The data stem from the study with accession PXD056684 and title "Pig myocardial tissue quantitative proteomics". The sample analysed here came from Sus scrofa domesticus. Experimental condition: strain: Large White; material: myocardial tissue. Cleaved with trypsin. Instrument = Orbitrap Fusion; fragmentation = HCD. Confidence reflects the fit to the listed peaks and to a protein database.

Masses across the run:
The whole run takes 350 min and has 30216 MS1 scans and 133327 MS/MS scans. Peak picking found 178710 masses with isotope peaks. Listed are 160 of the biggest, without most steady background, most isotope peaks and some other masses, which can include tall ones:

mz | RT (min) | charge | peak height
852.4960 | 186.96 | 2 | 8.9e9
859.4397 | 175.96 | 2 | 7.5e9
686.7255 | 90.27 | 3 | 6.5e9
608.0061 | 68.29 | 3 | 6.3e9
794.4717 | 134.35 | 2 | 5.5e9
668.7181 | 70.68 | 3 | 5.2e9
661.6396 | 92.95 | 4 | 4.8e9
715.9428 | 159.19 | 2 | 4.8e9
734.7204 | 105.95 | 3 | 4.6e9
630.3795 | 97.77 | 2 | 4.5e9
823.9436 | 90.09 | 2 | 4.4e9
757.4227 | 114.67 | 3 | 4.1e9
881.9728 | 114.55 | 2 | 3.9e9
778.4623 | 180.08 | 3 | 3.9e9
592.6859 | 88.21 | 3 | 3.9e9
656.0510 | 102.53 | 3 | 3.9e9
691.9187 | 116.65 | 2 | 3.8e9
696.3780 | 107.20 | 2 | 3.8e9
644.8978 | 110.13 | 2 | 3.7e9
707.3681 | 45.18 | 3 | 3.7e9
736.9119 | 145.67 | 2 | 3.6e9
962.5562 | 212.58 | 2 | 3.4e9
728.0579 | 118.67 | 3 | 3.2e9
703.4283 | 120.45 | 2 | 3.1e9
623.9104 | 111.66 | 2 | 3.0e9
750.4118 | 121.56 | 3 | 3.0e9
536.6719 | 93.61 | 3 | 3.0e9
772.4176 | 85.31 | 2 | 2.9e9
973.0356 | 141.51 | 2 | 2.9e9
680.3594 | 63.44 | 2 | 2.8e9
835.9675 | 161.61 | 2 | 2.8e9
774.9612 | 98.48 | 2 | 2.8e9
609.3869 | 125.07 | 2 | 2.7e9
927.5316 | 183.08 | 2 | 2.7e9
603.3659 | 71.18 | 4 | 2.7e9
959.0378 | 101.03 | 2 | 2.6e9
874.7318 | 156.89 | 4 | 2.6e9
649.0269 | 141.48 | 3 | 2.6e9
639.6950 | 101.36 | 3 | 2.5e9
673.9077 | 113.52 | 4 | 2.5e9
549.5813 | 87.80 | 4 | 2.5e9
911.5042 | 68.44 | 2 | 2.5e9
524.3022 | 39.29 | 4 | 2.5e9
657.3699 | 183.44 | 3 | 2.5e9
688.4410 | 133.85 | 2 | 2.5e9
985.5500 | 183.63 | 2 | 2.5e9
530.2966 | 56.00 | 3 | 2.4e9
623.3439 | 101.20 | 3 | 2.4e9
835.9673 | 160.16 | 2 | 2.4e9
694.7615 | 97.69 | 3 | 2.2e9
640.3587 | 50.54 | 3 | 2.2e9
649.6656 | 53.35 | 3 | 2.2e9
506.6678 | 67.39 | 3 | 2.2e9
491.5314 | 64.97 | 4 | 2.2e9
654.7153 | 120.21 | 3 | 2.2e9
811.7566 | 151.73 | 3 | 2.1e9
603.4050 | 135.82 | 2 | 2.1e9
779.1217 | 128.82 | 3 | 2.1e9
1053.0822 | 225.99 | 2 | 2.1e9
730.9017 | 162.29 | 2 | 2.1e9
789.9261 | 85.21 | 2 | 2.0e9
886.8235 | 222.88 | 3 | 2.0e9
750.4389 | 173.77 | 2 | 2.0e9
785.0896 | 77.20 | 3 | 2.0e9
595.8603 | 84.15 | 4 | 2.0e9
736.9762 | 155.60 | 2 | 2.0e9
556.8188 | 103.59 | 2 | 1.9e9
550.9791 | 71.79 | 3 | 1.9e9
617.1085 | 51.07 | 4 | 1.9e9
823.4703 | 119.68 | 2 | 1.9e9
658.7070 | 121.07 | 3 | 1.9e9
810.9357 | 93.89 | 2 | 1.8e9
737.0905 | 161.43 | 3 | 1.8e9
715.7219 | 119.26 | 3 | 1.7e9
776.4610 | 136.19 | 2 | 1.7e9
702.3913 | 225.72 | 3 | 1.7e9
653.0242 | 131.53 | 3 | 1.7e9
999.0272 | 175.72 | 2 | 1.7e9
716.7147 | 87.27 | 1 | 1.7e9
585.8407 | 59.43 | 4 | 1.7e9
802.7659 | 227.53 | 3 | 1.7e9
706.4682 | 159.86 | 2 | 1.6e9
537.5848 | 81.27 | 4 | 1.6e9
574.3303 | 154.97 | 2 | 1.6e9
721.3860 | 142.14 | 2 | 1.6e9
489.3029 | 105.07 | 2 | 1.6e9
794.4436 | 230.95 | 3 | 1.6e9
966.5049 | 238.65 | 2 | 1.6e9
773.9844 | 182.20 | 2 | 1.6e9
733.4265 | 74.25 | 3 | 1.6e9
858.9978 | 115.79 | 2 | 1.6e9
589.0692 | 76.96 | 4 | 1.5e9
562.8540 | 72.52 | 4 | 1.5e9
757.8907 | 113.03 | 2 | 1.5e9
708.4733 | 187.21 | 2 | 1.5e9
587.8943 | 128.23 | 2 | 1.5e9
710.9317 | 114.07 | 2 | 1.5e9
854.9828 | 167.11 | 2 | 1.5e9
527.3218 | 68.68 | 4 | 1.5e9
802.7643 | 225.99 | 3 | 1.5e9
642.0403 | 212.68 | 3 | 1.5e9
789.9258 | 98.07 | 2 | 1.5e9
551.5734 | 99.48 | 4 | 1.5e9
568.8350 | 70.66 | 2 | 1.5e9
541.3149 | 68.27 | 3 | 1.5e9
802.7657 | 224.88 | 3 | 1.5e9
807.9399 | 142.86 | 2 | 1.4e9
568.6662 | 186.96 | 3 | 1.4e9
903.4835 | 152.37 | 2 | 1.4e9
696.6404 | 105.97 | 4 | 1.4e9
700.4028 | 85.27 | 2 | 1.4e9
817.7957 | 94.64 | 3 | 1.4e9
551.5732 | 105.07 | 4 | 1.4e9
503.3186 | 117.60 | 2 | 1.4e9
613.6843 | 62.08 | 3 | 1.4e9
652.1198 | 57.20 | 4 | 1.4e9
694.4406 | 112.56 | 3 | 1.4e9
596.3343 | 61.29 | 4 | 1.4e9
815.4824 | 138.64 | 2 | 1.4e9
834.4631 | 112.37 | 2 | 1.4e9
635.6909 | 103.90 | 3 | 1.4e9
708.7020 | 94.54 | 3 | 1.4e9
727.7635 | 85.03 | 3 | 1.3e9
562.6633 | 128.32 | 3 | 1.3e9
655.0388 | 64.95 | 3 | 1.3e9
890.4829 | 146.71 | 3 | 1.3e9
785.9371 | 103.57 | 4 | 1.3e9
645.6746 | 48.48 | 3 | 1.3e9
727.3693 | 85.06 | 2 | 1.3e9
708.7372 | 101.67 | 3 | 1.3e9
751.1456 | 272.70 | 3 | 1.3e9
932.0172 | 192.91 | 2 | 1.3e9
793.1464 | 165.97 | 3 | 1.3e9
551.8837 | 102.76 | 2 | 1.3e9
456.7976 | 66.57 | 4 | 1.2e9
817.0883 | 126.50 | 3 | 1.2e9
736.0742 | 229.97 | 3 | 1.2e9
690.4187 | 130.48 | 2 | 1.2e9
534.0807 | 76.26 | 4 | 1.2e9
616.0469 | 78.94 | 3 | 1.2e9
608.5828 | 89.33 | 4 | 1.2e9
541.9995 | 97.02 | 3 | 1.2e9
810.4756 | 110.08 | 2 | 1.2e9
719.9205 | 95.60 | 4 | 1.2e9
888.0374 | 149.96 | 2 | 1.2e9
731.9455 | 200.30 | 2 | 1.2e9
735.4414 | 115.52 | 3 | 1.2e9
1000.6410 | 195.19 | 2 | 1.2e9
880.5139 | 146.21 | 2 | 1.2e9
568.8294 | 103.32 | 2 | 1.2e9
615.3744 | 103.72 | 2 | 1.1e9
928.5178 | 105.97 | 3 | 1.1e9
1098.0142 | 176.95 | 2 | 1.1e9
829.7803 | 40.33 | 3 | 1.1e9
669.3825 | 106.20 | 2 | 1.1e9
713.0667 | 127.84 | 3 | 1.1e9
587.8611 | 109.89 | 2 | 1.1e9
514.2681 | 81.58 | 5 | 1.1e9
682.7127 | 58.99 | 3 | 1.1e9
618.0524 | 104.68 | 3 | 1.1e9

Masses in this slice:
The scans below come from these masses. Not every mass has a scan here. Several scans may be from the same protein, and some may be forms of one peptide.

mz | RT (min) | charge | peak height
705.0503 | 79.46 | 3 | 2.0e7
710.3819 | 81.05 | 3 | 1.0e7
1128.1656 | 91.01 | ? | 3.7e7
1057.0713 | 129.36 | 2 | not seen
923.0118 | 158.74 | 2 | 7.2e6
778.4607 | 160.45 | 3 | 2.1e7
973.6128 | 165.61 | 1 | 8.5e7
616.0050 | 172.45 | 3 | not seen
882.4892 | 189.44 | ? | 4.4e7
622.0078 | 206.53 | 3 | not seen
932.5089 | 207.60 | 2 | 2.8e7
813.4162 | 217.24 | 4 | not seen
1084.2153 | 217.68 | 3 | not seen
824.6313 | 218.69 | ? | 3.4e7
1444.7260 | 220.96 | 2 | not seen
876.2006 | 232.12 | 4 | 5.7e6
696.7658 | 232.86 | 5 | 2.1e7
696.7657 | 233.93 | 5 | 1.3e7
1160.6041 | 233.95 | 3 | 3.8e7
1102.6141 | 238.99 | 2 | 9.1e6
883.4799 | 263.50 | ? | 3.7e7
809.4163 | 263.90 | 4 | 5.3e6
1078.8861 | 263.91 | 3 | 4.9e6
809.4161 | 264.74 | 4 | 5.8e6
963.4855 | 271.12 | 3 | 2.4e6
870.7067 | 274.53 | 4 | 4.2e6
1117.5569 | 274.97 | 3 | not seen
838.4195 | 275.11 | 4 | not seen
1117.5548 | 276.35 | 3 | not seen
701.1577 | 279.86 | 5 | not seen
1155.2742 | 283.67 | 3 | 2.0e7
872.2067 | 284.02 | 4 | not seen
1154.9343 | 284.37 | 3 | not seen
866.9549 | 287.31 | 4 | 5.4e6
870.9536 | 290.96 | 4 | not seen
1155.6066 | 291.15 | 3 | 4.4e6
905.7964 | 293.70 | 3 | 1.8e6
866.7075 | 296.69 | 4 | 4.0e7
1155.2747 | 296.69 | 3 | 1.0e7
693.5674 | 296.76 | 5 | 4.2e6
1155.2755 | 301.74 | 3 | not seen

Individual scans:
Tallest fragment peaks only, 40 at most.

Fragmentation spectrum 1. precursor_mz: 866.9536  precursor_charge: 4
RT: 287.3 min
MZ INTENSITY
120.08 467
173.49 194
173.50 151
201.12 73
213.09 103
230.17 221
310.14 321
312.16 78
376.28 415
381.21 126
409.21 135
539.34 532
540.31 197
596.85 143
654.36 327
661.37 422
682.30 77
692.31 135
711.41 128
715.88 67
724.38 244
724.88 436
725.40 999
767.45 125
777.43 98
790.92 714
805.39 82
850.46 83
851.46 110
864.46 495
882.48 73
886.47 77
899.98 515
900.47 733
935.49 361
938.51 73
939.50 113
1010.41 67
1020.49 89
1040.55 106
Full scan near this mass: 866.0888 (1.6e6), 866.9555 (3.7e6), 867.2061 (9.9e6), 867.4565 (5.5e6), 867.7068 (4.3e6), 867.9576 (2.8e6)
Peptide: (tmt)-FSK(tmt)EEIEQMFAAFPPDVTGN(deam)LDYK(tmt)
Assignment confidence: 95%
Protein: MYL2 (MYL2, Q8MHY0)
What each peak is: {"F immonium": 120.08, "internal-VT": 201.12, "internal-PD": 213.09, "cleaved tag": 230.17, "internal-PPD": 310.14, "internal-PDV": 312.16, "y1": 376.28, "internal-PPDV": 409.21, "y2": 539.34, "b5^2": 540.31, "b6^2": 596.85, "y3": 654.36, "b7^2": 661.37, "y11-H2O^2": 715.88, "y11^2": 724.88, "b8^2": 725.40, "y4": 767.45, "b9^2": 790.92, "b10^2": 864.46, "y5": 882.48, "b11^2": 899.98, "b11^2 isotope": 900.47, "b12^2": 935.49, "y6": 939.50, "y7": 1040.55}

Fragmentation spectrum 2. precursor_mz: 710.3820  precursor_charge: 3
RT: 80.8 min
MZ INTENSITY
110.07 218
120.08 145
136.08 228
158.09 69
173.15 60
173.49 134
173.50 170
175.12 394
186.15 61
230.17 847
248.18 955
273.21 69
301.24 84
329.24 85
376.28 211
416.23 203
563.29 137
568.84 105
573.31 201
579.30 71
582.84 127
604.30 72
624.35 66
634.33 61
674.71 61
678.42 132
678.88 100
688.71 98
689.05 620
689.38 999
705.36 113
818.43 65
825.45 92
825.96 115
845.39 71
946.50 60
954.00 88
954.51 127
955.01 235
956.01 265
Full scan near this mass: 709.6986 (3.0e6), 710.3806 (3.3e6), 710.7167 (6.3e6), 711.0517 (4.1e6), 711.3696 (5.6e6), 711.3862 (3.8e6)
Peptide: (tmt)-ADYVK(tmt)EM(ox)LTTQAER
Assignment confidence: 99%
Protein: MYL2 (MYL2, Q8MHY0)
What each peak is: {"Y immonium": 136.08, "y1-NH3": 158.09, "y1": 175.12, "cleaved tag": 230.17, "a1": 273.21, "b2": 416.23, "b3": 579.30, "b6^2": 582.84, "y5": 604.30, "precursor-CH4SO^3": 689.05, "precursor-CH4SO^3 isotope": 689.38, "y7": 818.43}

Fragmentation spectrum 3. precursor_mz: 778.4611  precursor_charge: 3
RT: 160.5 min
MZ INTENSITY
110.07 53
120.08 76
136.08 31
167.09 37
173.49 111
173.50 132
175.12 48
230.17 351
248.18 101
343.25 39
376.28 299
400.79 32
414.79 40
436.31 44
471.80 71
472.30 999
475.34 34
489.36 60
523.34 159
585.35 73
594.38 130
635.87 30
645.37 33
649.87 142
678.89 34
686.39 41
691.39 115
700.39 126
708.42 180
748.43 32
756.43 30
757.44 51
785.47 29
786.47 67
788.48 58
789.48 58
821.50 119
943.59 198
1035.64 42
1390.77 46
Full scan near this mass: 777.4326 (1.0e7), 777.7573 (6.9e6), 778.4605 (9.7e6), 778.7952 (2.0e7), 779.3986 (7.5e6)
Peptide: (tmt)-LK(tmt)GADPEETILNAFK(tmt)
Assignment confidence: 99%
Protein: MYL2 (MYL2, Q8MHY0)
What each peak is: {"F immonium": 120.08, "cleaved tag": 230.17, "b1": 343.25, "y1": 376.28, "b4^2": 414.79, "b5^2": 472.30, "y2": 523.34, "b7^2": 585.35, "y3": 594.38, "b8^2": 649.87, "y4-NH3": 691.39, "b9^2": 700.39, "y4": 708.42, "b10-NH3^2": 748.43, "y5": 821.50, "b5": 943.59, "y7": 1035.64, "y10": 1390.77}

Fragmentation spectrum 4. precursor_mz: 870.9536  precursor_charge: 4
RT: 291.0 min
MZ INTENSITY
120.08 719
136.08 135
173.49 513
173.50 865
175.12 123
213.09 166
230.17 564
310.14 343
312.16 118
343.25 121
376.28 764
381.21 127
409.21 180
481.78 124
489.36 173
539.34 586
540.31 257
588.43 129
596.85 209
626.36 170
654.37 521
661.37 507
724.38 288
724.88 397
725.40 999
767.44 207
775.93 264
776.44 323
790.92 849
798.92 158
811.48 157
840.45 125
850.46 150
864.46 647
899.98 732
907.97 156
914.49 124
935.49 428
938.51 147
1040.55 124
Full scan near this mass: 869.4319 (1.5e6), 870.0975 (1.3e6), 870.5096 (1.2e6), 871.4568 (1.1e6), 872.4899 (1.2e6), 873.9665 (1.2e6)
Peptide: (tmt)-FSK(tmt)EEIEQMFAAFP(ox)PDVTGN(deam)LDYK(tmt)
Assignment confidence: 45%
Other candidates: (tmt)-FSK(tmt)EEIEQMFAAFPP(ox)DVTGN(deam)LDYK(tmt), 45%; (tmt)-FSK(tmt)EEIEQM(ox)FAAFPPDVTGNLDYK(tmt) as its M+1 isotope, 10%
Protein: MYL2 (MYL2, Q8MHY0)
What each peak is for the first candidate: {"F immonium": 120.08, "Y immonium": 136.08, "internal-PD": 213.09, "cleaved tag": 230.17, "internal-PDV": 312.16, "y1": 376.28, "y2": 539.34, "b5^2": 540.31, "b6^2": 596.85, "y3": 654.37, "b7^2": 661.37, "b8^2": 725.40, "y4": 767.44, "b9^2": 790.92, "b10^2": 864.46, "b11^2": 899.98, "b12^2": 935.49, "y7": 1040.55}

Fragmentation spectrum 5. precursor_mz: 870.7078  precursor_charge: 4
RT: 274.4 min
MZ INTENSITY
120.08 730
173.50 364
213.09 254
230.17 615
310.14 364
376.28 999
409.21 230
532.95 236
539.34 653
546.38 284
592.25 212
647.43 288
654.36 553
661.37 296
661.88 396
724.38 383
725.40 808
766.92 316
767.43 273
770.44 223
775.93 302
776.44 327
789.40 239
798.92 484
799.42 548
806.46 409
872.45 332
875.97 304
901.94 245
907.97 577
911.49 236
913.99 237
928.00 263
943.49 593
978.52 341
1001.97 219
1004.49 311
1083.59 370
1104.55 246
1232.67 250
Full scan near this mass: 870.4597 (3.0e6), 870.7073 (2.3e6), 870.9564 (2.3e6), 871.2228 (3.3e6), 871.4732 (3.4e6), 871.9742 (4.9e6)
Against scan 1, the neutral mass is about 15.02 Da heavier. Shared peaks include that scan's b7^2, b8^2, y1, y2 and y3.
Peptide: (tmt)-FSK(tmt)EEIEQM(ox)FAAFPPDVTGNLDYK(tmt)
Assignment confidence: 90%
Protein: MYL2 (MYL2, Q8MHY0)
What each peak is: {"F immonium": 120.08, "internal-PD": 213.09, "cleaved tag": 230.17, "internal-PPD": 310.14, "y1": 376.28, "internal-PPDV": 409.21, "y2": 539.34, "y3": 654.36, "b7^2": 661.37, "b7^2 isotope": 661.88, "y11^2": 724.38, "b8^2": 725.40, "y12-NH3^2": 789.40, "b9^2": 798.92, "b9^2 isotope": 799.42, "b10^2": 872.45, "b11^2": 907.97, "b12^2": 943.49}

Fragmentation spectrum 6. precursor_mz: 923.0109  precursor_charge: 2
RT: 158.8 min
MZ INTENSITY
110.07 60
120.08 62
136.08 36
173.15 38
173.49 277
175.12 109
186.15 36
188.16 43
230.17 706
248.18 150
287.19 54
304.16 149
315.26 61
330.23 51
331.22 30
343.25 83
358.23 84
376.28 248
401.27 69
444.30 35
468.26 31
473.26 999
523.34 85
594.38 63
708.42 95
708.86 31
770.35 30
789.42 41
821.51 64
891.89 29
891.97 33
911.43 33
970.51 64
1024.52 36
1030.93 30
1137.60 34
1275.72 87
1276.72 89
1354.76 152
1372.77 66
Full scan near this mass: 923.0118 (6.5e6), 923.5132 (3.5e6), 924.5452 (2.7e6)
Peptide: (tmt)-GADPE(-h2o)ETILNAFK(tmt)
Assignment confidence: 40%
Other candidates: (tmt)-GADPEE(-h2o)TILNAFK(tmt), 40%; (tmt)-GADPEET(-h2o)ILNAFK(tmt), 10%
Protein: MYL2 (MYL2, Q8MHY0)
What each peak is for the first candidate: {"F immonium": 120.08, "cleaved tag": 230.17, "b1": 287.19, "a2": 330.23, "b2": 358.23, "y1": 376.28, "b3": 473.26, "y2": 523.34, "y3": 594.38, "y4": 708.42, "y5": 821.51, "b7": 911.43, "b8": 1024.52, "b9": 1137.60, "y9": 1275.72, "y9 isotope": 1276.72, "y10-H2O": 1354.76, "y10": 1372.77}

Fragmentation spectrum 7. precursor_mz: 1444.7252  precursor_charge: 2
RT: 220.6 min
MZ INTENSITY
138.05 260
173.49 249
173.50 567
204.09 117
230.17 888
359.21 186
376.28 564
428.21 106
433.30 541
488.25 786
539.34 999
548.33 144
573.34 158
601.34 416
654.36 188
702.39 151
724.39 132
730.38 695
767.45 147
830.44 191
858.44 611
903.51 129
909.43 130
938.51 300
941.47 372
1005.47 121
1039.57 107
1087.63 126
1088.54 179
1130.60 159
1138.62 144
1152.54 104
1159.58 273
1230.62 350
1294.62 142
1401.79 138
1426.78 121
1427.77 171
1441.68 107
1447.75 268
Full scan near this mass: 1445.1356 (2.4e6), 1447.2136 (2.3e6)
Relative to scan 5, the neutral mass is about 591.37 Da lighter. Recurring here: scan 5's y1, y2, y3 and y11^2.
Peptide: (tmt)-EEIEQM(ox)FAAFPPDVTGNLDYK(tmt)
Assignment confidence: 99%
Protein: MYL2 (MYL2, Q8MHY0)
What each peak is: {"cleaved tag": 230.17, "b1": 359.21, "y1": 376.28, "b2": 488.25, "y2": 539.34, "a3": 573.34, "b3": 601.34, "y3": 654.36, "a4": 702.39, "y11^2": 724.39, "b4": 730.38, "y4": 767.45, "a5": 830.44, "b5": 858.44, "y6": 938.51, "b6-CH4SO": 941.47, "b6": 1005.47, "y7": 1039.57, "b7-CH4SO": 1088.54, "y8": 1138.62, "b7": 1152.54, "b8-CH4SO": 1159.58, "b9-CH4SO": 1230.62, "b9": 1294.62, "b10": 1441.68, "y11": 1447.75}

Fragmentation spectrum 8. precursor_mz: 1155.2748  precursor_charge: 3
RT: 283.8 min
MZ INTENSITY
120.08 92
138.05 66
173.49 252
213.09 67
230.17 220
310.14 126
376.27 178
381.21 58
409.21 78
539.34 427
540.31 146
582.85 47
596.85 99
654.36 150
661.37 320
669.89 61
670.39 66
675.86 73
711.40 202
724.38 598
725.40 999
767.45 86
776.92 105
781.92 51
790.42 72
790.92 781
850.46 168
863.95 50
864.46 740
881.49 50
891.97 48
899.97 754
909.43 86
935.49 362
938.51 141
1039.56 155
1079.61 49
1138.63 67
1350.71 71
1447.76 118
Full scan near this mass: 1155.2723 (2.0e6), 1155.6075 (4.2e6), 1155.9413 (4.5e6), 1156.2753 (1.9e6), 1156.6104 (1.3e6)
Compared with scan 1, this peptide measures about 0.98 Da lighter. The peaks in common include scan 1's b9^2, b10^2, b11^2, b12^2, y1, y2, y3 and y4. Moved by the same mass, divided by the ion's charge: scan 1's y5 to 881.49, y6 to 938.51, y7 to 1039.56, y11^2 to 724.38.
Peptide: (tmt)-FSK(tmt)EEIEQMFAAFPPDVTGNLDYK(tmt)
Assignment confidence: 99%
Protein: MYL2 (MYL2, Q8MHY0)
What each peak is: {"F immonium": 120.08, "internal-PD": 213.09, "cleaved tag": 230.17, "internal-PPD": 310.14, "y1": 376.27, "internal-PPDV": 409.21, "y2": 539.34, "b5^2": 540.31, "b6^2": 596.85, "y3": 654.36, "b7^2": 661.37, "y10^2": 675.86, "y11^2": 724.38, "b8^2": 725.40, "y4": 767.45, "b9-H2O^2": 781.92, "b9^2": 790.92, "b10^2": 864.46, "y5": 881.49, "b11^2": 899.97, "b12^2": 935.49, "y6": 938.51, "y7": 1039.56, "b5": 1079.61, "y8": 1138.63, "y10": 1350.71, "y11": 1447.76}

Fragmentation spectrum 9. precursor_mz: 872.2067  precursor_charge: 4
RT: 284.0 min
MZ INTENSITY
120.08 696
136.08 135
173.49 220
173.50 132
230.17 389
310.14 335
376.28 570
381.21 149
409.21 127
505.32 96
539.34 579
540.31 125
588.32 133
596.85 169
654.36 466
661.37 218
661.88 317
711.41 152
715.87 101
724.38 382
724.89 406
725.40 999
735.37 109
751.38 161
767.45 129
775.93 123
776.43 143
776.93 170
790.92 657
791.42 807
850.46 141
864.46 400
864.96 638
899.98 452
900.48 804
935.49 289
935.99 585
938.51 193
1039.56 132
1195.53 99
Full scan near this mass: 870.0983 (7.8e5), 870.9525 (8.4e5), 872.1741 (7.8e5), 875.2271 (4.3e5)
Against scan 8, this peptide measures about 22.00 Da heavier. The peaks in common include that scan's b11^2, b12^2, y1, y2, y3, y4, y6 and y7. Moved by the same mass, divided by the ion's charge: that scan's y11^2 to 735.37.
Peptide: (tmt)-FSK(tmt)EEIEQMFAAFPPDVTGNLDYK(tmt) with a sodium ion in place of a proton (+21.982 Da) (unlocalised)
Assignment confidence: 90%
Protein: MYL2 (MYL2, Q8MHY0)
What each peak is: {"F immonium": 120.08, "Y immonium": 136.08, "cleaved tag": 230.17, "y1": 376.28, "y2": 539.34, "b5^2": 540.31, "b6^2": 596.85, "y3": 654.36, "b7^2": 661.37, "b7^2 isotope": 661.88, "b8^2": 725.40, "y11^2": 735.37, "y4": 767.45, "b9^2": 790.92, "b9^2 isotope": 791.42, "b10^2": 864.46, "b10^2 isotope": 864.96, "b11^2": 899.98, "b11^2 isotope": 900.48, "b12^2": 935.49, "b12^2 isotope": 935.99, "y6": 938.51, "y7": 1039.56}

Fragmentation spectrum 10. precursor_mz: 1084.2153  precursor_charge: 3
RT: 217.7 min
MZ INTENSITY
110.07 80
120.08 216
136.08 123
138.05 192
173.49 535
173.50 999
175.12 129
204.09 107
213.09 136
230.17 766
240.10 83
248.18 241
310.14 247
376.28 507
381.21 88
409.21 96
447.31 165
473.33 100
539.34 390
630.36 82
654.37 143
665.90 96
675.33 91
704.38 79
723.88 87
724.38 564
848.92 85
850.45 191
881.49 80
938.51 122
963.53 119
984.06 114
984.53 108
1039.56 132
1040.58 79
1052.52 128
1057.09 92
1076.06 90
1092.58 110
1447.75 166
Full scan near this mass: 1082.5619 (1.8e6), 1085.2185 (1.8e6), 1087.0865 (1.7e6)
Relative to scan 5, the neutral mass is about 229.18 Da lighter. The peaks in common include that scan's y1, y2, y3 and y11^2.
Peptide: FSK(tmt)EEIEQM(ox)FAAFPPDVTGNLDYK(tmt)
Assignment confidence: 90%
Protein: MYL2 (MYL2, Q8MHY0)
What each peak is: {"F immonium": 120.08, "Y immonium": 136.08, "cleaved tag": 230.17, "internal-PPD": 310.14, "y1": 376.28, "internal-PPDV": 409.21, "y2": 539.34, "y3": 654.37, "b9-H2O^2": 675.33, "b4-NH3": 704.38, "y11^2": 724.38, "b5": 850.45, "y5": 881.49, "y6": 938.51, "b6": 963.53, "y7": 1039.56, "b7": 1092.58, "y11": 1447.75}

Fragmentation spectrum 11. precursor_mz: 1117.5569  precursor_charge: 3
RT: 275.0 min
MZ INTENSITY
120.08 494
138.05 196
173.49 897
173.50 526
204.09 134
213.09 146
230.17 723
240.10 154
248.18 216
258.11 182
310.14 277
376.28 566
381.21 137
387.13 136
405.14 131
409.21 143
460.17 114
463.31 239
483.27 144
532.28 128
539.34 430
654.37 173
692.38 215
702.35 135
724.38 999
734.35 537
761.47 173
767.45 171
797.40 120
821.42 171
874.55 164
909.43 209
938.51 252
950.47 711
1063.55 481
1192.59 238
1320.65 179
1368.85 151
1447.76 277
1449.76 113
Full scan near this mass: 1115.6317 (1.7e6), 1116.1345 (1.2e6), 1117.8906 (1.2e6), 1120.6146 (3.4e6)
Compared with scan 10, this peptide measures about 100.02 Da heavier. Shared peaks include scan 10's y1, y2, y3, y6, y11 and y11^2. Moved by the same mass: that scan's b5 to 950.47, b6 to 1063.55, b7 to 1192.59.
Peptide: (tmt)-FSK(succ)EEIEQM(ox)FAAFPPDVTGNLDYK(tmt)
Assignment confidence: 90%
Protein: MYL2 (MYL2, Q8MHY0)
What each peak is: {"F immonium": 120.08, "internal-PD": 213.09, "cleaved tag": 230.17, "internal-EQ-H2O": 240.10, "internal-EQ": 258.11, "internal-PPD": 310.14, "y1": 376.28, "internal-EQM(ox)-H2O": 387.13, "internal-EQM(ox)": 405.14, "internal-PPDV": 409.21, "b6^2": 532.28, "y2": 539.34, "y3": 654.37, "b3": 692.38, "y11^2": 724.38, "b9^2": 734.35, "y4": 767.45, "b4": 821.42, "y6": 938.51, "b5": 950.47, "b6": 1063.55, "b7": 1192.59, "b8": 1320.65, "y11": 1447.76}

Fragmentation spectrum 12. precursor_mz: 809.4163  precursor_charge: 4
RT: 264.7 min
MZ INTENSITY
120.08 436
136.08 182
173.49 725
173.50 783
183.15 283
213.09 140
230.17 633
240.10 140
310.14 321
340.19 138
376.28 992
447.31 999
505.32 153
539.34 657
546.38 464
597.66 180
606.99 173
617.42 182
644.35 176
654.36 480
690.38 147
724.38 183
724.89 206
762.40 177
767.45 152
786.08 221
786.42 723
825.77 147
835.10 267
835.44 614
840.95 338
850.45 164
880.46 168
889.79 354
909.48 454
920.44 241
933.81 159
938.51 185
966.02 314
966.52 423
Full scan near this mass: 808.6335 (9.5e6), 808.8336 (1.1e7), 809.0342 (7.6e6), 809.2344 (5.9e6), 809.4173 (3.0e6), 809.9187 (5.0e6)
Against scan 8, this peptide measures about 229.17 Da lighter. The peaks in common include scan 8's y1, y2, y3, y4, y6 and y11^2. Moved by the same mass: that scan's b5 to 850.45.
Peptide: FSK(tmt)EEIEQMFAAFPPDVTGNLDYK(tmt)
Assignment confidence: 90%
Protein: MYL2 (MYL2, Q8MHY0)
What each peak is: {"F immonium": 120.08, "Y immonium": 136.08, "cleaved tag": 230.17, "internal-PPD": 310.14, "y1": 376.28, "y2": 539.34, "y3": 654.36, "y11^2": 724.38, "y11^2 isotope": 724.89, "y4": 767.45, "b5": 850.45, "y6": 938.51}

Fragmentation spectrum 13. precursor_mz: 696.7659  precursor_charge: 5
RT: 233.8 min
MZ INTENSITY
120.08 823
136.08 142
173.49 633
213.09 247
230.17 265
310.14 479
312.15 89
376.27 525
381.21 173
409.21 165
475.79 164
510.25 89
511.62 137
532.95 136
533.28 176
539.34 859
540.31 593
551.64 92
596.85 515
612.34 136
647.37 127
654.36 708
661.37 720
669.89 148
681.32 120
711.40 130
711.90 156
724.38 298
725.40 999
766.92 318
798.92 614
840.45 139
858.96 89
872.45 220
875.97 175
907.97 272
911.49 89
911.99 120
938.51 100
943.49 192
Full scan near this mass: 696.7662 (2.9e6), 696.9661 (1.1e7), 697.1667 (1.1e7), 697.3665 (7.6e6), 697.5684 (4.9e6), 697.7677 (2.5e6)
The same neutral mass as scan 5, in a different charge state, but 41 min earlier. Shared peaks include scan 5's b9^2, b10^2, b11^2, b12^2, y1, y2, y3 and y11^2.
Peptide: (tmt)-FSK(tmt)EEIEQM(ox)FAAFPPDVTGNLDYK(tmt)
Assignment confidence: 99%
Protein: MYL2 (MYL2, Q8MHY0)
What each peak is: {"F immonium": 120.08, "Y immonium": 136.08, "internal-PD": 213.09, "cleaved tag": 230.17, "internal-PPD": 310.14, "internal-PDV": 312.15, "y1": 376.27, "internal-PPDV": 409.21, "b4^2": 475.79, "internal-PPDVT": 510.25, "y2": 539.34, "b5^2": 540.31, "b6^2": 596.85, "y3": 654.36, "b7^2": 661.37, "y11^2": 724.38, "b8^2": 725.40, "b9^2": 798.92, "b10^2": 872.45, "b11^2": 907.97, "y6": 938.51, "b12^2": 943.49}

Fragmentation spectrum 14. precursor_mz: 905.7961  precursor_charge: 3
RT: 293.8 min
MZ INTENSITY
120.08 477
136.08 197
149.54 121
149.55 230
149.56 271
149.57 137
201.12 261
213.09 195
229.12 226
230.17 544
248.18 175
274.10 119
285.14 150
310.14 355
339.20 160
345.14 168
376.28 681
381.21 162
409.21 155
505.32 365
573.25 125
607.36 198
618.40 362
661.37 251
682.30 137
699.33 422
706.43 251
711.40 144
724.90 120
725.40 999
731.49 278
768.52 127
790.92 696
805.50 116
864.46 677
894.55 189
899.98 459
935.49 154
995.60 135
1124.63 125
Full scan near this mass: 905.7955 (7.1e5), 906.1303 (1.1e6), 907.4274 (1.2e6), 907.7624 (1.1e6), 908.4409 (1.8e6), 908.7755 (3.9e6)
Compared with scan 8, this peptide measures about 748.44 Da lighter. The peaks in common include that scan's b7^2, b8^2, b9^2, b10^2, b11^2 and b12^2. Shifted by that mass: that scan's y11 to 699.33 (y7 here).
Peptide: (tmt)-FSK(tmt)EEIEQMFAAFPPDVTGN
Assignment confidence: 90%
Protein: MYL2 (MYL2, Q8MHY0)
What each peak is: {"F immonium": 120.08, "cleaved tag": 230.17, "y3-NH3": 274.10, "internal-PPD": 310.14, "internal-PPDV": 409.21, "b7^2": 661.37, "y7-NH3": 682.30, "y7": 699.33, "b8^2": 725.40, "b9^2": 790.92, "b10^2": 864.46, "b11^2": 899.98, "b12^2": 935.49}

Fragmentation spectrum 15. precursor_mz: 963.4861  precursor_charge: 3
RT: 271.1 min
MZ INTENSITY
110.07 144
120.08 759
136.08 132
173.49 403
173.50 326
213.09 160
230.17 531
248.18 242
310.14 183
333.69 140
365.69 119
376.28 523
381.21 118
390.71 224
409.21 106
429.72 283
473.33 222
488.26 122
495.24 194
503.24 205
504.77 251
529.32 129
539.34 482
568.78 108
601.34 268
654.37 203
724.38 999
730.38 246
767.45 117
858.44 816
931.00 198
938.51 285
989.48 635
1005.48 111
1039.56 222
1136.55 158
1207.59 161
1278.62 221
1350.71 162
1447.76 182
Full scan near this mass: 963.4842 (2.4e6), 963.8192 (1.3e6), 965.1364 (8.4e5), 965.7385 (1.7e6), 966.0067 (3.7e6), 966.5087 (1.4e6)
The same neutral mass as scan 7, at another charge, but 51 min later. A modification may sit on another residue here, which would move the fragments between the two sites. Recurring here: that scan's b4, b5, y1, y2, y3, y4, y6 and y7.
Peptide: (tmt)-EEIEQMFAAFP(ox)PDVTGNLDYK(tmt)
Assignment confidence: 55%
Other candidates: (tmt)-EEIEQM(ox)FAAFPPDVTGNLDYK(tmt), 40%
Protein: MYL2 (MYL2, Q8MHY0)
What each peak is for the first candidate: {"F immonium": 120.08, "Y immonium": 136.08, "internal-PD": 213.09, "cleaved tag": 230.17, "y1": 376.28, "b2": 488.26, "y2": 539.34, "b3": 601.34, "y3": 654.37, "b4": 730.38, "y4": 767.45, "b5": 858.44, "y6": 938.51, "b6": 989.48, "y7": 1039.56, "b7": 1136.55, "b8": 1207.59, "b9": 1278.62, "y10": 1350.71}

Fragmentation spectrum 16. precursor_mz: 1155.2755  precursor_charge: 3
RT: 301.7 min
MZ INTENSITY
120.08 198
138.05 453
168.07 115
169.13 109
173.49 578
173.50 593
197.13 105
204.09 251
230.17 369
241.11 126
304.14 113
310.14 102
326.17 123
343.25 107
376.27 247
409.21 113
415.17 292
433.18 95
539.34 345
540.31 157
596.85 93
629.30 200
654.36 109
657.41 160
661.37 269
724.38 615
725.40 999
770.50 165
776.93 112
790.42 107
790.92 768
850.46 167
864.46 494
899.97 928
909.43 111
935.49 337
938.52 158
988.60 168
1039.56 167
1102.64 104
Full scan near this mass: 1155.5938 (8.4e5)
Same precursor as scan 8, but 18 min later. The peaks in common include that scan's b11^2, b12^2, y1, y2, y3, y6, y7 and y11^2.
Peptide: (tmt)-FSK(tmt)EEIEQMFAAFPPDVTGNLDYK(tmt)
Assignment confidence: 99%
Protein: MYL2 (MYL2, Q8MHY0)
What each peak is: {"F immonium": 120.08, "cleaved tag": 230.17, "internal-PPD": 310.14, "y1": 376.27, "internal-PPDV": 409.21, "y2": 539.34, "b5^2": 540.31, "b6^2": 596.85, "y3": 654.36, "b7^2": 661.37, "y11^2": 724.38, "b8^2": 725.40, "b9^2": 790.92, "b10^2": 864.46, "b11^2": 899.97, "b12^2": 935.49, "y6": 938.52, "y7": 1039.56}

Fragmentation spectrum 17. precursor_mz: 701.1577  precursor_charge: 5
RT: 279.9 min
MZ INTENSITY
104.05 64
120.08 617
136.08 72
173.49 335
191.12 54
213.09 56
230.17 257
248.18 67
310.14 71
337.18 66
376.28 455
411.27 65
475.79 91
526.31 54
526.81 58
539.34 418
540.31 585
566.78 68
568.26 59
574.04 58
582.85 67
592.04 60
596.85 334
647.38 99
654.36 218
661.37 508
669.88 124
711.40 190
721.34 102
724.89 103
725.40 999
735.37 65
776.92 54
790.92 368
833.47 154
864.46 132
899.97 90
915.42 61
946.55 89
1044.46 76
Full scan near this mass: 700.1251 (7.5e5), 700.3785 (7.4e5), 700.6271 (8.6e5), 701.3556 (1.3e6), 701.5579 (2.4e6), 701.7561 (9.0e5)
Against scan 16, the neutral mass is about 37.95 Da heavier. The peaks in common include that scan's b7^2, b8^2, b9^2, b10^2, b11^2, y1, y2 and y3.
Peptide: (tmt)-FSK(tmt)EEIEQMFAAFPPDVTGNLDYK(tmt) plus a calcium ion in place of two protons (+37.947 Da), site not determined
Assignment confidence: 90%
Protein: MYL2 (MYL2, Q8MHY0)
What each peak is: {"M immonium": 104.05, "F immonium": 120.08, "Y immonium": 136.08, "cleaved tag": 230.17, "y1": 376.28, "b3^2": 411.27, "b4^2": 475.79, "y2": 539.34, "b5^2": 540.31, "b6^2": 596.85, "y3": 654.36, "b7^2": 661.37, "b8^2": 725.40, "b9^2": 790.92, "b10^2": 864.46, "b11^2": 899.97}

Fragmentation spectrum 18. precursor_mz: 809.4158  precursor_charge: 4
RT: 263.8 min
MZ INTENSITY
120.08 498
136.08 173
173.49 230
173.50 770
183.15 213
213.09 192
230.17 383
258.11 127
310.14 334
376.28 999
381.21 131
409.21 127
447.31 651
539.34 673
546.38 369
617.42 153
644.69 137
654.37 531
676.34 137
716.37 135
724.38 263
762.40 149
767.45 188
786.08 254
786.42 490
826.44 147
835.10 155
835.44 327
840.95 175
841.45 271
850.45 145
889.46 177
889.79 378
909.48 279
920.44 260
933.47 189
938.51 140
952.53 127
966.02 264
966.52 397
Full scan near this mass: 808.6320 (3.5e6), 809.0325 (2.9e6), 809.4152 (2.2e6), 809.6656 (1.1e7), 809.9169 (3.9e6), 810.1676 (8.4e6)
The same precursor as scan 12. Recurring here: scan 12's b5, y1, y2, y3, y4, y6 and y11^2.
Peptide: FSK(tmt)EEIEQMFAAFPPDVTGNLDYK(tmt)
Assignment confidence: 90%
Protein: MYL2 (MYL2, Q8MHY0)
What each peak is: {"F immonium": 120.08, "Y immonium": 136.08, "cleaved tag": 230.17, "internal-PPD": 310.14, "y1": 376.28, "internal-PPDV": 409.21, "y2": 539.34, "y3": 654.37, "b9^2": 676.34, "y11^2": 724.38, "y4": 767.45, "b5": 850.45, "y6": 938.51}

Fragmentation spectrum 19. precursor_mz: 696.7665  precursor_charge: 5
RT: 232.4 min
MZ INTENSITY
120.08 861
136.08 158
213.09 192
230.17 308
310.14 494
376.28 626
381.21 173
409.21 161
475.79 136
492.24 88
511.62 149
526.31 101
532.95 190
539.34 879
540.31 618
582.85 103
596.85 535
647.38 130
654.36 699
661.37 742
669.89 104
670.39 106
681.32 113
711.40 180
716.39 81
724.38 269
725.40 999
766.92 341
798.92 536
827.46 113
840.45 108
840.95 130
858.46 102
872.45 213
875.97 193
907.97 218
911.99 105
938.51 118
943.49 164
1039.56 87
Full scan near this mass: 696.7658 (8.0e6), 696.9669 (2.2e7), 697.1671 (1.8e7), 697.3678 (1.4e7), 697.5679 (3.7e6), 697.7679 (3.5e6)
Same precursor as scan 13. Shared peaks include that scan's b10^2, b11^2, b12^2, y1, y2, y3, y6 and y11^2.
Peptide: (tmt)-FSK(tmt)EEIEQM(ox)FAAFPPDVTGNLDYK(tmt)
Assignment confidence: 99%
Protein: MYL2 (MYL2, Q8MHY0)
What each peak is: {"F immonium": 120.08, "Y immonium": 136.08, "internal-PD": 213.09, "cleaved tag": 230.17, "internal-PPD": 310.14, "y1": 376.28, "internal-PPDV": 409.21, "b4^2": 475.79, "y2": 539.34, "b5^2": 540.31, "b6^2": 596.85, "y3": 654.36, "b7^2": 661.37, "b8-H2O^2": 716.39, "y11^2": 724.38, "b8^2": 725.40, "b9^2": 798.92, "b10^2": 872.45, "b11^2": 907.97, "y6": 938.51, "b12^2": 943.49, "y7": 1039.56}

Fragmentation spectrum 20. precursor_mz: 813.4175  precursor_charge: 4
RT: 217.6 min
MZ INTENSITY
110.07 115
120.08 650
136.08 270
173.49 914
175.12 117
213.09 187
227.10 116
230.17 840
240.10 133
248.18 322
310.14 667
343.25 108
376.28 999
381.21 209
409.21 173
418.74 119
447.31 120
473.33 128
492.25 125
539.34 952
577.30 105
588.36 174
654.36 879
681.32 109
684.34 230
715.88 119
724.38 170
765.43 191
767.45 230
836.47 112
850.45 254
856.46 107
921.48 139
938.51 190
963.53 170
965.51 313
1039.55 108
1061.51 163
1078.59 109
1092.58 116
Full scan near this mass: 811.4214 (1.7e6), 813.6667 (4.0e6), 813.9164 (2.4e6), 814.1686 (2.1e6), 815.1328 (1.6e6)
Same neutral mass as scan 10, at another charge and at about the same time. Recurring here: that scan's b6, b7, y1, y2, y3, y6, y7 and y11^2.
Peptide: FSK(tmt)EEIEQM(ox)FAAFPPDVTGNLDYK(tmt)
Assignment confidence: 90%
Protein: MYL2 (MYL2, Q8MHY0)
What each peak is: {"F immonium": 120.08, "Y immonium": 136.08, "internal-PD": 213.09, "cleaved tag": 230.17, "internal-PPD": 310.14, "y1": 376.28, "internal-PPDV": 409.21, "y2": 539.34, "y3": 654.36, "b9^2": 684.34, "y11-NH3^2": 715.88, "y11^2": 724.38, "y4": 767.45, "b5": 850.45, "y6-NH3": 921.48, "y6": 938.51, "b6": 963.53, "y7": 1039.55, "b7": 1092.58}

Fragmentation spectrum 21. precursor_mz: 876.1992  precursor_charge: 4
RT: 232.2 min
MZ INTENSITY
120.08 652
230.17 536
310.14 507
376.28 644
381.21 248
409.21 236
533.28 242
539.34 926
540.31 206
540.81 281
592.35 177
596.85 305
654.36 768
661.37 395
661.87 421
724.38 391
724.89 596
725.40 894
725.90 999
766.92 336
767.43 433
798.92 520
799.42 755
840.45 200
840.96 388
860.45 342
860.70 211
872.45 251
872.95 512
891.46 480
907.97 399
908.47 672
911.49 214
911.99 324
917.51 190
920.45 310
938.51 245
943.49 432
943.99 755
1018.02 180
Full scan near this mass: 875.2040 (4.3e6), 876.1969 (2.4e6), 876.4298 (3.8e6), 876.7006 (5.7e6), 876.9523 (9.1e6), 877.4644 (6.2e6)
Relative to scan 9, this peptide measures about 15.97 Da heavier. Shared peaks include scan 9's b5^2, b6^2, b7^2, b8^2, y1, y2, y3 and y6. Moved by the same mass, divided by the ion's charge: scan 9's b9^2 to 798.92, b10^2 to 872.45, b11^2 to 907.97, b12^2 to 943.49.
Peptide: (tmt)-FSK(tmt)EEIEQM(ox)FAAFPPDVTGNLDYK(tmt) plus a sodium ion in place of a proton (+21.982 Da), site not determined
Assignment confidence: 90%
Protein: MYL2 (MYL2, Q8MHY0)
What each peak is: {"F immonium": 120.08, "cleaved tag": 230.17, "y1": 376.28, "y2": 539.34, "b5^2": 540.31, "b6^2": 596.85, "y3": 654.36, "b7^2": 661.37, "b7^2 isotope": 661.87, "b8^2": 725.40, "b8^2 isotope": 725.90, "b9^2": 798.92, "b9^2 isotope": 799.42, "b10^2": 872.45, "b10^2 isotope": 872.95, "b11^2": 907.97, "b11^2 isotope": 908.47, "y6": 938.51, "b12^2": 943.49, "b12^2 isotope": 943.99}

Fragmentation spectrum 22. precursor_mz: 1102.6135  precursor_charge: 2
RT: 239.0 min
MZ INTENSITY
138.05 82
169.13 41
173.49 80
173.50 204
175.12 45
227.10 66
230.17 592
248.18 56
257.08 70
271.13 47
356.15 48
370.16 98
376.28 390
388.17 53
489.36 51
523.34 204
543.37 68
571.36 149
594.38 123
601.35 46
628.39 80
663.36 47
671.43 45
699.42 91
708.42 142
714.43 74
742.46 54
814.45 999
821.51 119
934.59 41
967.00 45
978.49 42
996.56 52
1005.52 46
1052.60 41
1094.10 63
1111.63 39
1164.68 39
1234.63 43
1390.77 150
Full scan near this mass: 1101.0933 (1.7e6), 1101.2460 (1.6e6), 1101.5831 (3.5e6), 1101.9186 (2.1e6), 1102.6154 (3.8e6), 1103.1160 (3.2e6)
Against scan 3, this peptide measures about 129.15 Da lighter. Shared peaks include that scan's y1, y2, y3, y4, y5 and y10. Moved by the same mass: scan 3's b5 to 814.45.
Peptide: (tmt)-LK(succ)GADPEETILNAFK(tmt)
Assignment confidence: 90%
Protein: MYL2 (MYL2, Q8MHY0)
What each peak is: {"internal-PE": 227.10, "cleaved tag": 230.17, "internal-PEE": 356.15, "y1": 376.28, "y2": 523.34, "a2": 543.37, "b2": 571.36, "y3": 594.38, "b3": 628.39, "a4": 671.43, "b4": 699.42, "y4": 708.42, "b5": 814.45, "y5": 821.51, "y6": 934.59, "precursor-NH3^2": 1094.10, "y8": 1164.68, "y10": 1390.77}

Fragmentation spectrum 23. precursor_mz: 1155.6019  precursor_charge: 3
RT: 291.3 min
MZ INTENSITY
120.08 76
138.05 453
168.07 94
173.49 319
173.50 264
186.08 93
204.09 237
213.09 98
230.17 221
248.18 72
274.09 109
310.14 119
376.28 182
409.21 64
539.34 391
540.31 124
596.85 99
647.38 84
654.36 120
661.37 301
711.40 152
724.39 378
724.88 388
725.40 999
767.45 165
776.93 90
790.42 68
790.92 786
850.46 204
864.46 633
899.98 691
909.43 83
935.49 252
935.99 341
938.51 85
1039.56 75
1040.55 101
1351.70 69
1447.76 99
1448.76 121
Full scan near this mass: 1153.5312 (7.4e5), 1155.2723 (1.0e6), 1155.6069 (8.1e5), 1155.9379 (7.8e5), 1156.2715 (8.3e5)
Peptide: (tmt)-FSK(tmt)EEIEQMFAAFPPDVTGNLDYK(tmt) as its M+1 isotope
Assignment confidence: 25%
Other candidates: (tmt)-FSK(tmt)EEIEQMFAAFPPDVTGN(deam)LDYK(tmt), 20%
Protein: MYL2 (MYL2, Q8MHY0), if the peptide is right
What each peak is for the first candidate: {"F immonium": 120.08, "internal-PD": 213.09, "cleaved tag": 230.17, "internal-PPD": 310.14, "y1": 376.28, "internal-PPDV": 409.21, "y2": 539.34, "b5^2": 540.31, "b6^2": 596.85, "y3": 654.36, "b7^2": 661.37, "y11^2": 724.39, "y11^2 isotope": 724.88, "b8^2": 725.40, "y4": 767.45, "b9^2": 790.92, "b10^2": 864.46, "b11^2": 899.98, "b12^2": 935.49, "b12^2 isotope": 935.99, "y6": 938.51, "y7": 1039.56, "y11": 1447.76, "y11 isotope": 1448.76}

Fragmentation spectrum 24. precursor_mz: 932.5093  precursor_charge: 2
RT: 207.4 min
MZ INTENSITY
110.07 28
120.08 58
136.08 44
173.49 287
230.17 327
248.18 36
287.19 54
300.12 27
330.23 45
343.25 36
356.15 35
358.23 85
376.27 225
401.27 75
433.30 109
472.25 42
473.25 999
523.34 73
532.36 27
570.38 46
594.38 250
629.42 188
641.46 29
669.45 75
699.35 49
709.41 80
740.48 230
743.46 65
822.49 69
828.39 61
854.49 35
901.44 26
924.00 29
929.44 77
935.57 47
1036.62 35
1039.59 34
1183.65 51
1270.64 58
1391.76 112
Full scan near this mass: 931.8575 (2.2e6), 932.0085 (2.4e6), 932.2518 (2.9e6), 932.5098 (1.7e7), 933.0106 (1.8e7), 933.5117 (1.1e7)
Against scan 3, the neutral mass is about 469.36 Da lighter. The peaks in common include that scan's y1, y2 and y3.
Peptide: (tmt)-GADPEETILN(deam)AFK(tmt)
Assignment confidence: 99%
Protein: MYL2 (MYL2, Q8MHY0)
What each peak is: {"F immonium": 120.08, "cleaved tag": 230.17, "b1": 287.19, "a2": 330.23, "internal-PEE": 356.15, "b2": 358.23, "y1": 376.27, "b3": 473.25, "y2": 523.34, "y3": 594.38, "b5": 699.35, "y4": 709.41, "y5": 822.49, "b6": 828.39, "a7": 901.44, "b7": 929.44, "y6": 935.57, "y7": 1036.62, "b10": 1270.64, "y10": 1391.76}

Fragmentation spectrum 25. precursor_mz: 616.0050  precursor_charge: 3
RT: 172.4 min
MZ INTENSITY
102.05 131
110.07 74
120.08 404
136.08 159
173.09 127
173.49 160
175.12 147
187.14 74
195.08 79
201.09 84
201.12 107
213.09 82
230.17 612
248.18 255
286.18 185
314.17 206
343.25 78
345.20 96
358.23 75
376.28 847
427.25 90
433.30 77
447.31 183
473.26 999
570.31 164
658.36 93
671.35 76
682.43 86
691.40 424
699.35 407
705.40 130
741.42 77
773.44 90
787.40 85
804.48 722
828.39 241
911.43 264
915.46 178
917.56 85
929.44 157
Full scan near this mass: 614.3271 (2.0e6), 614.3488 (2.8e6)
Compared with scan 24, this peptide measures about 18.01 Da lighter. Recurring here: that scan's b2, b3, b5, b6, b7 and y1. Shifted by that mass: scan 24's y4 to 691.40, y5 to 804.48, y6 to 917.56.
Peptide: (tmt)-GADPEETILN(-nh3)AFK(tmt)
Assignment confidence: 70%
Protein: MYL2 (MYL2, Q8MHY0), if the peptide is right
What each peak is: {"E immonium": 102.05, "F immonium": 120.08, "internal-DP": 213.09, "cleaved tag": 230.17, "b2": 358.23, "y1": 376.28, "b3": 473.26, "b4": 570.31, "a5": 671.35, "y4": 691.40, "b5": 699.35, "y5": 804.48, "b6": 828.39, "b7-H2O": 911.43, "y6": 917.56, "b7": 929.44}

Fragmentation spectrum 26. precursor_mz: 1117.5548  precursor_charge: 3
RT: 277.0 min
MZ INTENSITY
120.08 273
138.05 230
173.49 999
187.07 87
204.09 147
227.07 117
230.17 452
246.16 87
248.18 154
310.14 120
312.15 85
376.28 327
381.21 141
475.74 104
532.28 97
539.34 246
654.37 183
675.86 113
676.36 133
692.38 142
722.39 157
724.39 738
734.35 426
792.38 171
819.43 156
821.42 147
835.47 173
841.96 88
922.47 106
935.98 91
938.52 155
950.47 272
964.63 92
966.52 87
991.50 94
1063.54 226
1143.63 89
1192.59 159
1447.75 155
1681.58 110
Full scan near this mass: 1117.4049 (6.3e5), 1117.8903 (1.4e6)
Same precursor as scan 11, but 2 min later. The peaks in common include that scan's b7, b9^2, y1, y2, y3, y6, y11 and y11^2.
Peptide: (tmt)-FSK(succ)EEIEQM(ox)FAAFPPDVTGNLDYK(tmt)
Assignment confidence: 90%
Protein: MYL2 (MYL2, Q8MHY0)
What each peak is: {"F immonium": 120.08, "cleaved tag": 230.17, "internal-PPD": 310.14, "internal-PDV": 312.15, "y1": 376.28, "b5^2": 475.74, "b6^2": 532.28, "y2": 539.34, "y3": 654.37, "y10^2": 675.86, "y10^2 isotope": 676.36, "b3": 692.38, "y11^2": 724.39, "b9^2": 734.35, "b4": 821.42, "a5": 922.47, "y6": 938.52, "b5": 950.47, "b6": 1063.54, "b7": 1192.59, "y11": 1447.75}

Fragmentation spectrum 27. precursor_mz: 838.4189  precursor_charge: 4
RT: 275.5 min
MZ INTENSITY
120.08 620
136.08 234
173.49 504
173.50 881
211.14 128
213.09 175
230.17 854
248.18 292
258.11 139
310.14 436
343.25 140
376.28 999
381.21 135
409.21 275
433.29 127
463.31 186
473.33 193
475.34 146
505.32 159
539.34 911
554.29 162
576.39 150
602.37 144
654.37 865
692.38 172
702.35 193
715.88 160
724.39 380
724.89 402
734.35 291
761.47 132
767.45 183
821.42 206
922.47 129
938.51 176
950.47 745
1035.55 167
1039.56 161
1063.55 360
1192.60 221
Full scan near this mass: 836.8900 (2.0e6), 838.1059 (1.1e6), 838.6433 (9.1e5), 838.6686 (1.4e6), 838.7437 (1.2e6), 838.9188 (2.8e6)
Same neutral mass as scan 11, in a different charge state. Shared peaks include that scan's b7, b9^2, y1, y2, y3, y4, y6 and y11^2.
Peptide: (tmt)-FSK(succ)EEIEQM(ox)FAAFPPDVTGNLDYK(tmt)
Assignment confidence: 90%
Protein: MYL2 (MYL2, Q8MHY0)
What each peak is: {"F immonium": 120.08, "Y immonium": 136.08, "internal-PD": 213.09, "cleaved tag": 230.17, "internal-EQ": 258.11, "internal-PPD": 310.14, "y1": 376.28, "internal-PPDV": 409.21, "y2": 539.34, "y3": 654.37, "b3": 692.38, "y11-NH3^2": 715.88, "y11^2": 724.39, "y11^2 isotope": 724.89, "b9^2": 734.35, "y4": 767.45, "b4": 821.42, "a5": 922.47, "y6": 938.51, "b5": 950.47, "a6": 1035.55, "y7": 1039.56, "b6": 1063.55, "b7": 1192.60}

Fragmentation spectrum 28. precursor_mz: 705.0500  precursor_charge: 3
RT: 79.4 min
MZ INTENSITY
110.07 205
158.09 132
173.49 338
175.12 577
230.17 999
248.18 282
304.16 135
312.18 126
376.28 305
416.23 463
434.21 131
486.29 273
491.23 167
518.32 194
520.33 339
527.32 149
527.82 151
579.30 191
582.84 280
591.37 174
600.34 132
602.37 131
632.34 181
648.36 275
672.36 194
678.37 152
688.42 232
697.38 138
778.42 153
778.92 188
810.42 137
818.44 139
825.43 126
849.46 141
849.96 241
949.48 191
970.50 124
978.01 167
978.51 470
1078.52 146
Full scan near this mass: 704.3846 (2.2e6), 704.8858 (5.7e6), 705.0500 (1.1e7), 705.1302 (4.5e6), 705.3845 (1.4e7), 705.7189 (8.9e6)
Relative to scan 2, the neutral mass is about 16.00 Da lighter. Shared peaks include that scan's b2, b3, b6^2, y1 and y7.
Peptide: (tmt)-ADYVK(tmt)EMLTTQAER
Assignment confidence: 99%
Protein: MYL2 (MYL2, Q8MHY0)
What each peak is: {"y1-NH3": 158.09, "y1": 175.12, "cleaved tag": 230.17, "y2": 304.16, "b2": 416.23, "b5^2": 518.32, "b3": 579.30, "b6^2": 582.84, "b7^2": 648.36, "b4": 678.37, "y7": 818.44, "y12^2": 849.46, "y12^2 isotope": 849.96, "y8": 949.48, "y9": 1078.52}

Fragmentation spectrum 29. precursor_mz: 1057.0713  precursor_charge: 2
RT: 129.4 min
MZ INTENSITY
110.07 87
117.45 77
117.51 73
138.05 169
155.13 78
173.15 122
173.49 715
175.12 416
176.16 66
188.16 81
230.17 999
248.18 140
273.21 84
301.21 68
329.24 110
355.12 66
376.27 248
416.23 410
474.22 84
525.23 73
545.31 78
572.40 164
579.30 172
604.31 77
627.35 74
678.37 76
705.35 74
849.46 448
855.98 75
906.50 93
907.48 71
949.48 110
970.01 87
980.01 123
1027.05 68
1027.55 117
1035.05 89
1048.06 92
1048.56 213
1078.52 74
The same neutral mass as scan 28, at another charge, but 50 min later. The peaks in common include that scan's b2, b3, b4, y1, y8, y9 and y12^2.
Peptide: (tmt)-ADYVK(tmt)EMLTTQAER
Assignment confidence: 99%
Protein: MYL2 (MYL2, Q8MHY0)
What each peak is: {"y1": 175.12, "cleaved tag": 230.17, "a1": 273.21, "b1": 301.21, "b2": 416.23, "b3": 579.30, "y5": 604.31, "b4": 678.37, "y6": 705.35, "y12^2": 849.46, "y8": 949.48, "b13^2": 970.01, "precursor-H2O^2": 1048.06, "precursor-NH3^2": 1048.56, "y9": 1078.52}

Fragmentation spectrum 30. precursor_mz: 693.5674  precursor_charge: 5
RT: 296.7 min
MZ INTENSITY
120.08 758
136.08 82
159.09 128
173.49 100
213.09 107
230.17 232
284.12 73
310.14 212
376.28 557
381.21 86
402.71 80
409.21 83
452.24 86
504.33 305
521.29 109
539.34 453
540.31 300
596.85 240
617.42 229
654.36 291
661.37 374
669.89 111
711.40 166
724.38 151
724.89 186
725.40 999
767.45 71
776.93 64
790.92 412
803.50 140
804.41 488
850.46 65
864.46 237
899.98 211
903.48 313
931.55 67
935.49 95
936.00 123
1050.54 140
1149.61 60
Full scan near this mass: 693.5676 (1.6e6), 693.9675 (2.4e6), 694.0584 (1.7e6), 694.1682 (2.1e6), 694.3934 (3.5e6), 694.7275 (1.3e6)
Same neutral mass as scan 8, at another charge, but 13 min later. Shared peaks include scan 8's b10^2, b11^2, b12^2, y1, y2, y3, y4 and y11^2.
Peptide: (tmt)-FSK(tmt)EEIEQMFAAFPPDVTGNLDYK(tmt)
Assignment confidence: 99%
Protein: MYL2 (MYL2, Q8MHY0)
What each peak is: {"F immonium": 120.08, "Y immonium": 136.08, "internal-PD": 213.09, "cleaved tag": 230.17, "internal-PPD": 310.14, "y1": 376.28, "internal-PPDV": 409.21, "y2": 539.34, "b5^2": 540.31, "b6^2": 596.85, "y3": 654.36, "b7^2": 661.37, "y11^2": 724.38, "y11^2 isotope": 724.89, "b8^2": 725.40, "y4": 767.45, "b9^2": 790.92, "b10^2": 864.46, "b11^2": 899.98, "b12^2": 935.49, "b12^2 isotope": 936.00}

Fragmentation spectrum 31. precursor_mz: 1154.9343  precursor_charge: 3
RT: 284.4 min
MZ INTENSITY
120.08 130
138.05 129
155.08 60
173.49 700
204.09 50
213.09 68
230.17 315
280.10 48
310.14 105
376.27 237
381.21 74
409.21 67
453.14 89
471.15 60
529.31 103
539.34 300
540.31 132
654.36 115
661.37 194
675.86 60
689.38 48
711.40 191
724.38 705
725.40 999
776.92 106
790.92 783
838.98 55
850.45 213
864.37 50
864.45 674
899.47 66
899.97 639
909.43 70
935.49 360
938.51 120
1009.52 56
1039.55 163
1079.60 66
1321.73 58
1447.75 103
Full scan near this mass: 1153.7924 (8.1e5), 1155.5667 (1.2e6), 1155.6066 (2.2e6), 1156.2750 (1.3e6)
Peptide: no confident match

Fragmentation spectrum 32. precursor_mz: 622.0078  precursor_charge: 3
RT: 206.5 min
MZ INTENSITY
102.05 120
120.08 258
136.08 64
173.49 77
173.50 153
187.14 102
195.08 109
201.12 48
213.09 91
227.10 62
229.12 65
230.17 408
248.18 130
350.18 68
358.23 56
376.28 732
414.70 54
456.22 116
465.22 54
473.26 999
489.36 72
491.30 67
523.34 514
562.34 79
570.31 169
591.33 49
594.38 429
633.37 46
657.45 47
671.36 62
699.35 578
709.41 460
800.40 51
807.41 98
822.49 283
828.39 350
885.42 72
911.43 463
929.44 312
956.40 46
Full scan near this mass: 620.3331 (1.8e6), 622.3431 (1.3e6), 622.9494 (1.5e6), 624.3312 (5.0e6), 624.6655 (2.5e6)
Same neutral mass as scan 24, in a different charge state. Recurring here: scan 24's b5, b6, b7, y1, y2, y3, y4 and y5.
Peptide: (tmt)-GADPEETILN(deam)AFK(tmt)
Assignment confidence: 99%
Protein: MYL2 (MYL2, Q8MHY0)
What each peak is: {"E immonium": 102.05, "F immonium": 120.08, "internal-LN(deam)-CO": 201.12, "internal-DP": 213.09, "internal-PE": 227.10, "internal-LN(deam)": 229.12, "cleaved tag": 230.17, "b2": 358.23, "y1": 376.28, "b3": 473.26, "y2": 523.34, "b4": 570.31, "y3": 594.38, "a5": 671.36, "b5": 699.35, "y4": 709.41, "a6": 800.40, "y5": 822.49, "b6": 828.39, "b7-H2O": 911.43, "b7": 929.44}

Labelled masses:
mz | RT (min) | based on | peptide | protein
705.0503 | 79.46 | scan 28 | (tmt)-ADYVK(tmt)EMLTTQAER | MYL2
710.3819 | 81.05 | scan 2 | (tmt)-ADYVK(tmt)EM(ox)LTTQAER | MYL2
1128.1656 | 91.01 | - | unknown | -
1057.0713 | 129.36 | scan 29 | (tmt)-ADYVK(tmt)EMLTTQAER | MYL2
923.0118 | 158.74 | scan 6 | (tmt)-GADPE(-h2o)ETILNAFK(tmt) (site uncertain) | MYL2
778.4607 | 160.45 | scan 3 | (tmt)-LK(tmt)GADPEETILNAFK(tmt) | MYL2
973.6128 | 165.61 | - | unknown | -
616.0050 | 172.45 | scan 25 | (tmt)-GADPEETILN(-nh3)AFK(tmt) (uncertain) | MYL2, if the peptide is right
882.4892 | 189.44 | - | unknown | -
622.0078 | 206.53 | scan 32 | (tmt)-GADPEETILN(deam)AFK(tmt) | MYL2
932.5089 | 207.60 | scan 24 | (tmt)-GADPEETILN(deam)AFK(tmt) | MYL2
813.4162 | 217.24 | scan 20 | FSK(tmt)EEIEQM(ox)FAAFPPDVTGNLDYK(tmt) | MYL2
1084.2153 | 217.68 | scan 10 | FSK(tmt)EEIEQM(ox)FAAFPPDVTGNLDYK(tmt) | MYL2
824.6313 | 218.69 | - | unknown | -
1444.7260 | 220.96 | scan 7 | (tmt)-EEIEQM(ox)FAAFPPDVTGNLDYK(tmt) | MYL2
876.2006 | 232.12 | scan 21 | (tmt)-FSK(tmt)EEIEQM(ox)FAAFPPDVTGNLDYK(tmt) plus a sodium ion in place of a proton (+21.982 Da), site not determined | MYL2
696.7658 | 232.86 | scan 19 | (tmt)-FSK(tmt)EEIEQM(ox)FAAFPPDVTGNLDYK(tmt) | MYL2
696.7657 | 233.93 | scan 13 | (tmt)-FSK(tmt)EEIEQM(ox)FAAFPPDVTGNLDYK(tmt) | MYL2
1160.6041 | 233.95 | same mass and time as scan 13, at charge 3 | (tmt)-FSK(tmt)EEIEQM(ox)FAAFPPDVTGNLDYK(tmt) | MYL2
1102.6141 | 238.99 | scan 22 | (tmt)-LK(succ)GADPEETILNAFK(tmt) | MYL2
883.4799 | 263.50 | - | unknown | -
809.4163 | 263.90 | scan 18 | FSK(tmt)EEIEQMFAAFPPDVTGNLDYK(tmt) | MYL2
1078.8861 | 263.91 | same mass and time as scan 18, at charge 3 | FSK(tmt)EEIEQMFAAFPPDVTGNLDYK(tmt) | MYL2
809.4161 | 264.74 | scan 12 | FSK(tmt)EEIEQMFAAFPPDVTGNLDYK(tmt) | MYL2
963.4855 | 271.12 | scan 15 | (tmt)-EEIEQMFAAFP(ox)PDVTGNLDYK(tmt) (site uncertain) | MYL2
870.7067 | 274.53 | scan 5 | (tmt)-FSK(tmt)EEIEQM(ox)FAAFPPDVTGNLDYK(tmt) | MYL2
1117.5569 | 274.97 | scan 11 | (tmt)-FSK(succ)EEIEQM(ox)FAAFPPDVTGNLDYK(tmt) | MYL2
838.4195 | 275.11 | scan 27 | (tmt)-FSK(succ)EEIEQM(ox)FAAFPPDVTGNLDYK(tmt) | MYL2
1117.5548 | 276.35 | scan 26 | (tmt)-FSK(succ)EEIEQM(ox)FAAFPPDVTGNLDYK(tmt) | MYL2
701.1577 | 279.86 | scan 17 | (tmt)-FSK(tmt)EEIEQMFAAFPPDVTGNLDYK(tmt), carrying a calcium ion in place of two protons (+37.947 Da) at an undetermined site | MYL2
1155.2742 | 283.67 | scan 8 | (tmt)-FSK(tmt)EEIEQMFAAFPPDVTGNLDYK(tmt) | MYL2
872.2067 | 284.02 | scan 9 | (tmt)-FSK(tmt)EEIEQMFAAFPPDVTGNLDYK(tmt) plus a sodium ion in place of a proton (+21.982 Da), site not determined | MYL2
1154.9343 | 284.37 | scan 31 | unknown | -
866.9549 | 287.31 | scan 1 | (tmt)-FSK(tmt)EEIEQMFAAFPPDVTGN(deam)LDYK(tmt) | MYL2
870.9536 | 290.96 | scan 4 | (tmt)-FSK(tmt)EEIEQMFAAFP(ox)PDVTGN(deam)LDYK(tmt) (modification uncertain) | MYL2
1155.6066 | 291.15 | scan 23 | (tmt)-FSK(tmt)EEIEQMFAAFPPDVTGNLDYK(tmt) as its M+1 isotope (only a guess) | MYL2, if the peptide is right
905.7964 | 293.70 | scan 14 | (tmt)-FSK(tmt)EEIEQMFAAFPPDVTGN | MYL2
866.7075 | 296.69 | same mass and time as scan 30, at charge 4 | (tmt)-FSK(tmt)EEIEQMFAAFPPDVTGNLDYK(tmt) | MYL2
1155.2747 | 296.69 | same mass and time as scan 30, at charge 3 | (tmt)-FSK(tmt)EEIEQMFAAFPPDVTGNLDYK(tmt) | MYL2
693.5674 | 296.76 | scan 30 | (tmt)-FSK(tmt)EEIEQMFAAFPPDVTGNLDYK(tmt) | MYL2
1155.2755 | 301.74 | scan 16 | (tmt)-FSK(tmt)EEIEQMFAAFPPDVTGNLDYK(tmt) | MYL2

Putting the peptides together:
- Scans 1, 2, 3, 4, 5, 6, 7, 8, 9, 10, 11, 12, 13, 14, 15, 16, 17, 18, 19, 20, 21, 22, 24, 26, 27, 28, 29, 30 and 32: 6 peptides of MYL2 (MYL2, Q8MHY0). These scans cover residues 90-104 and 116-153 of its 166 residues. Scans 23 and 25 may belong here too.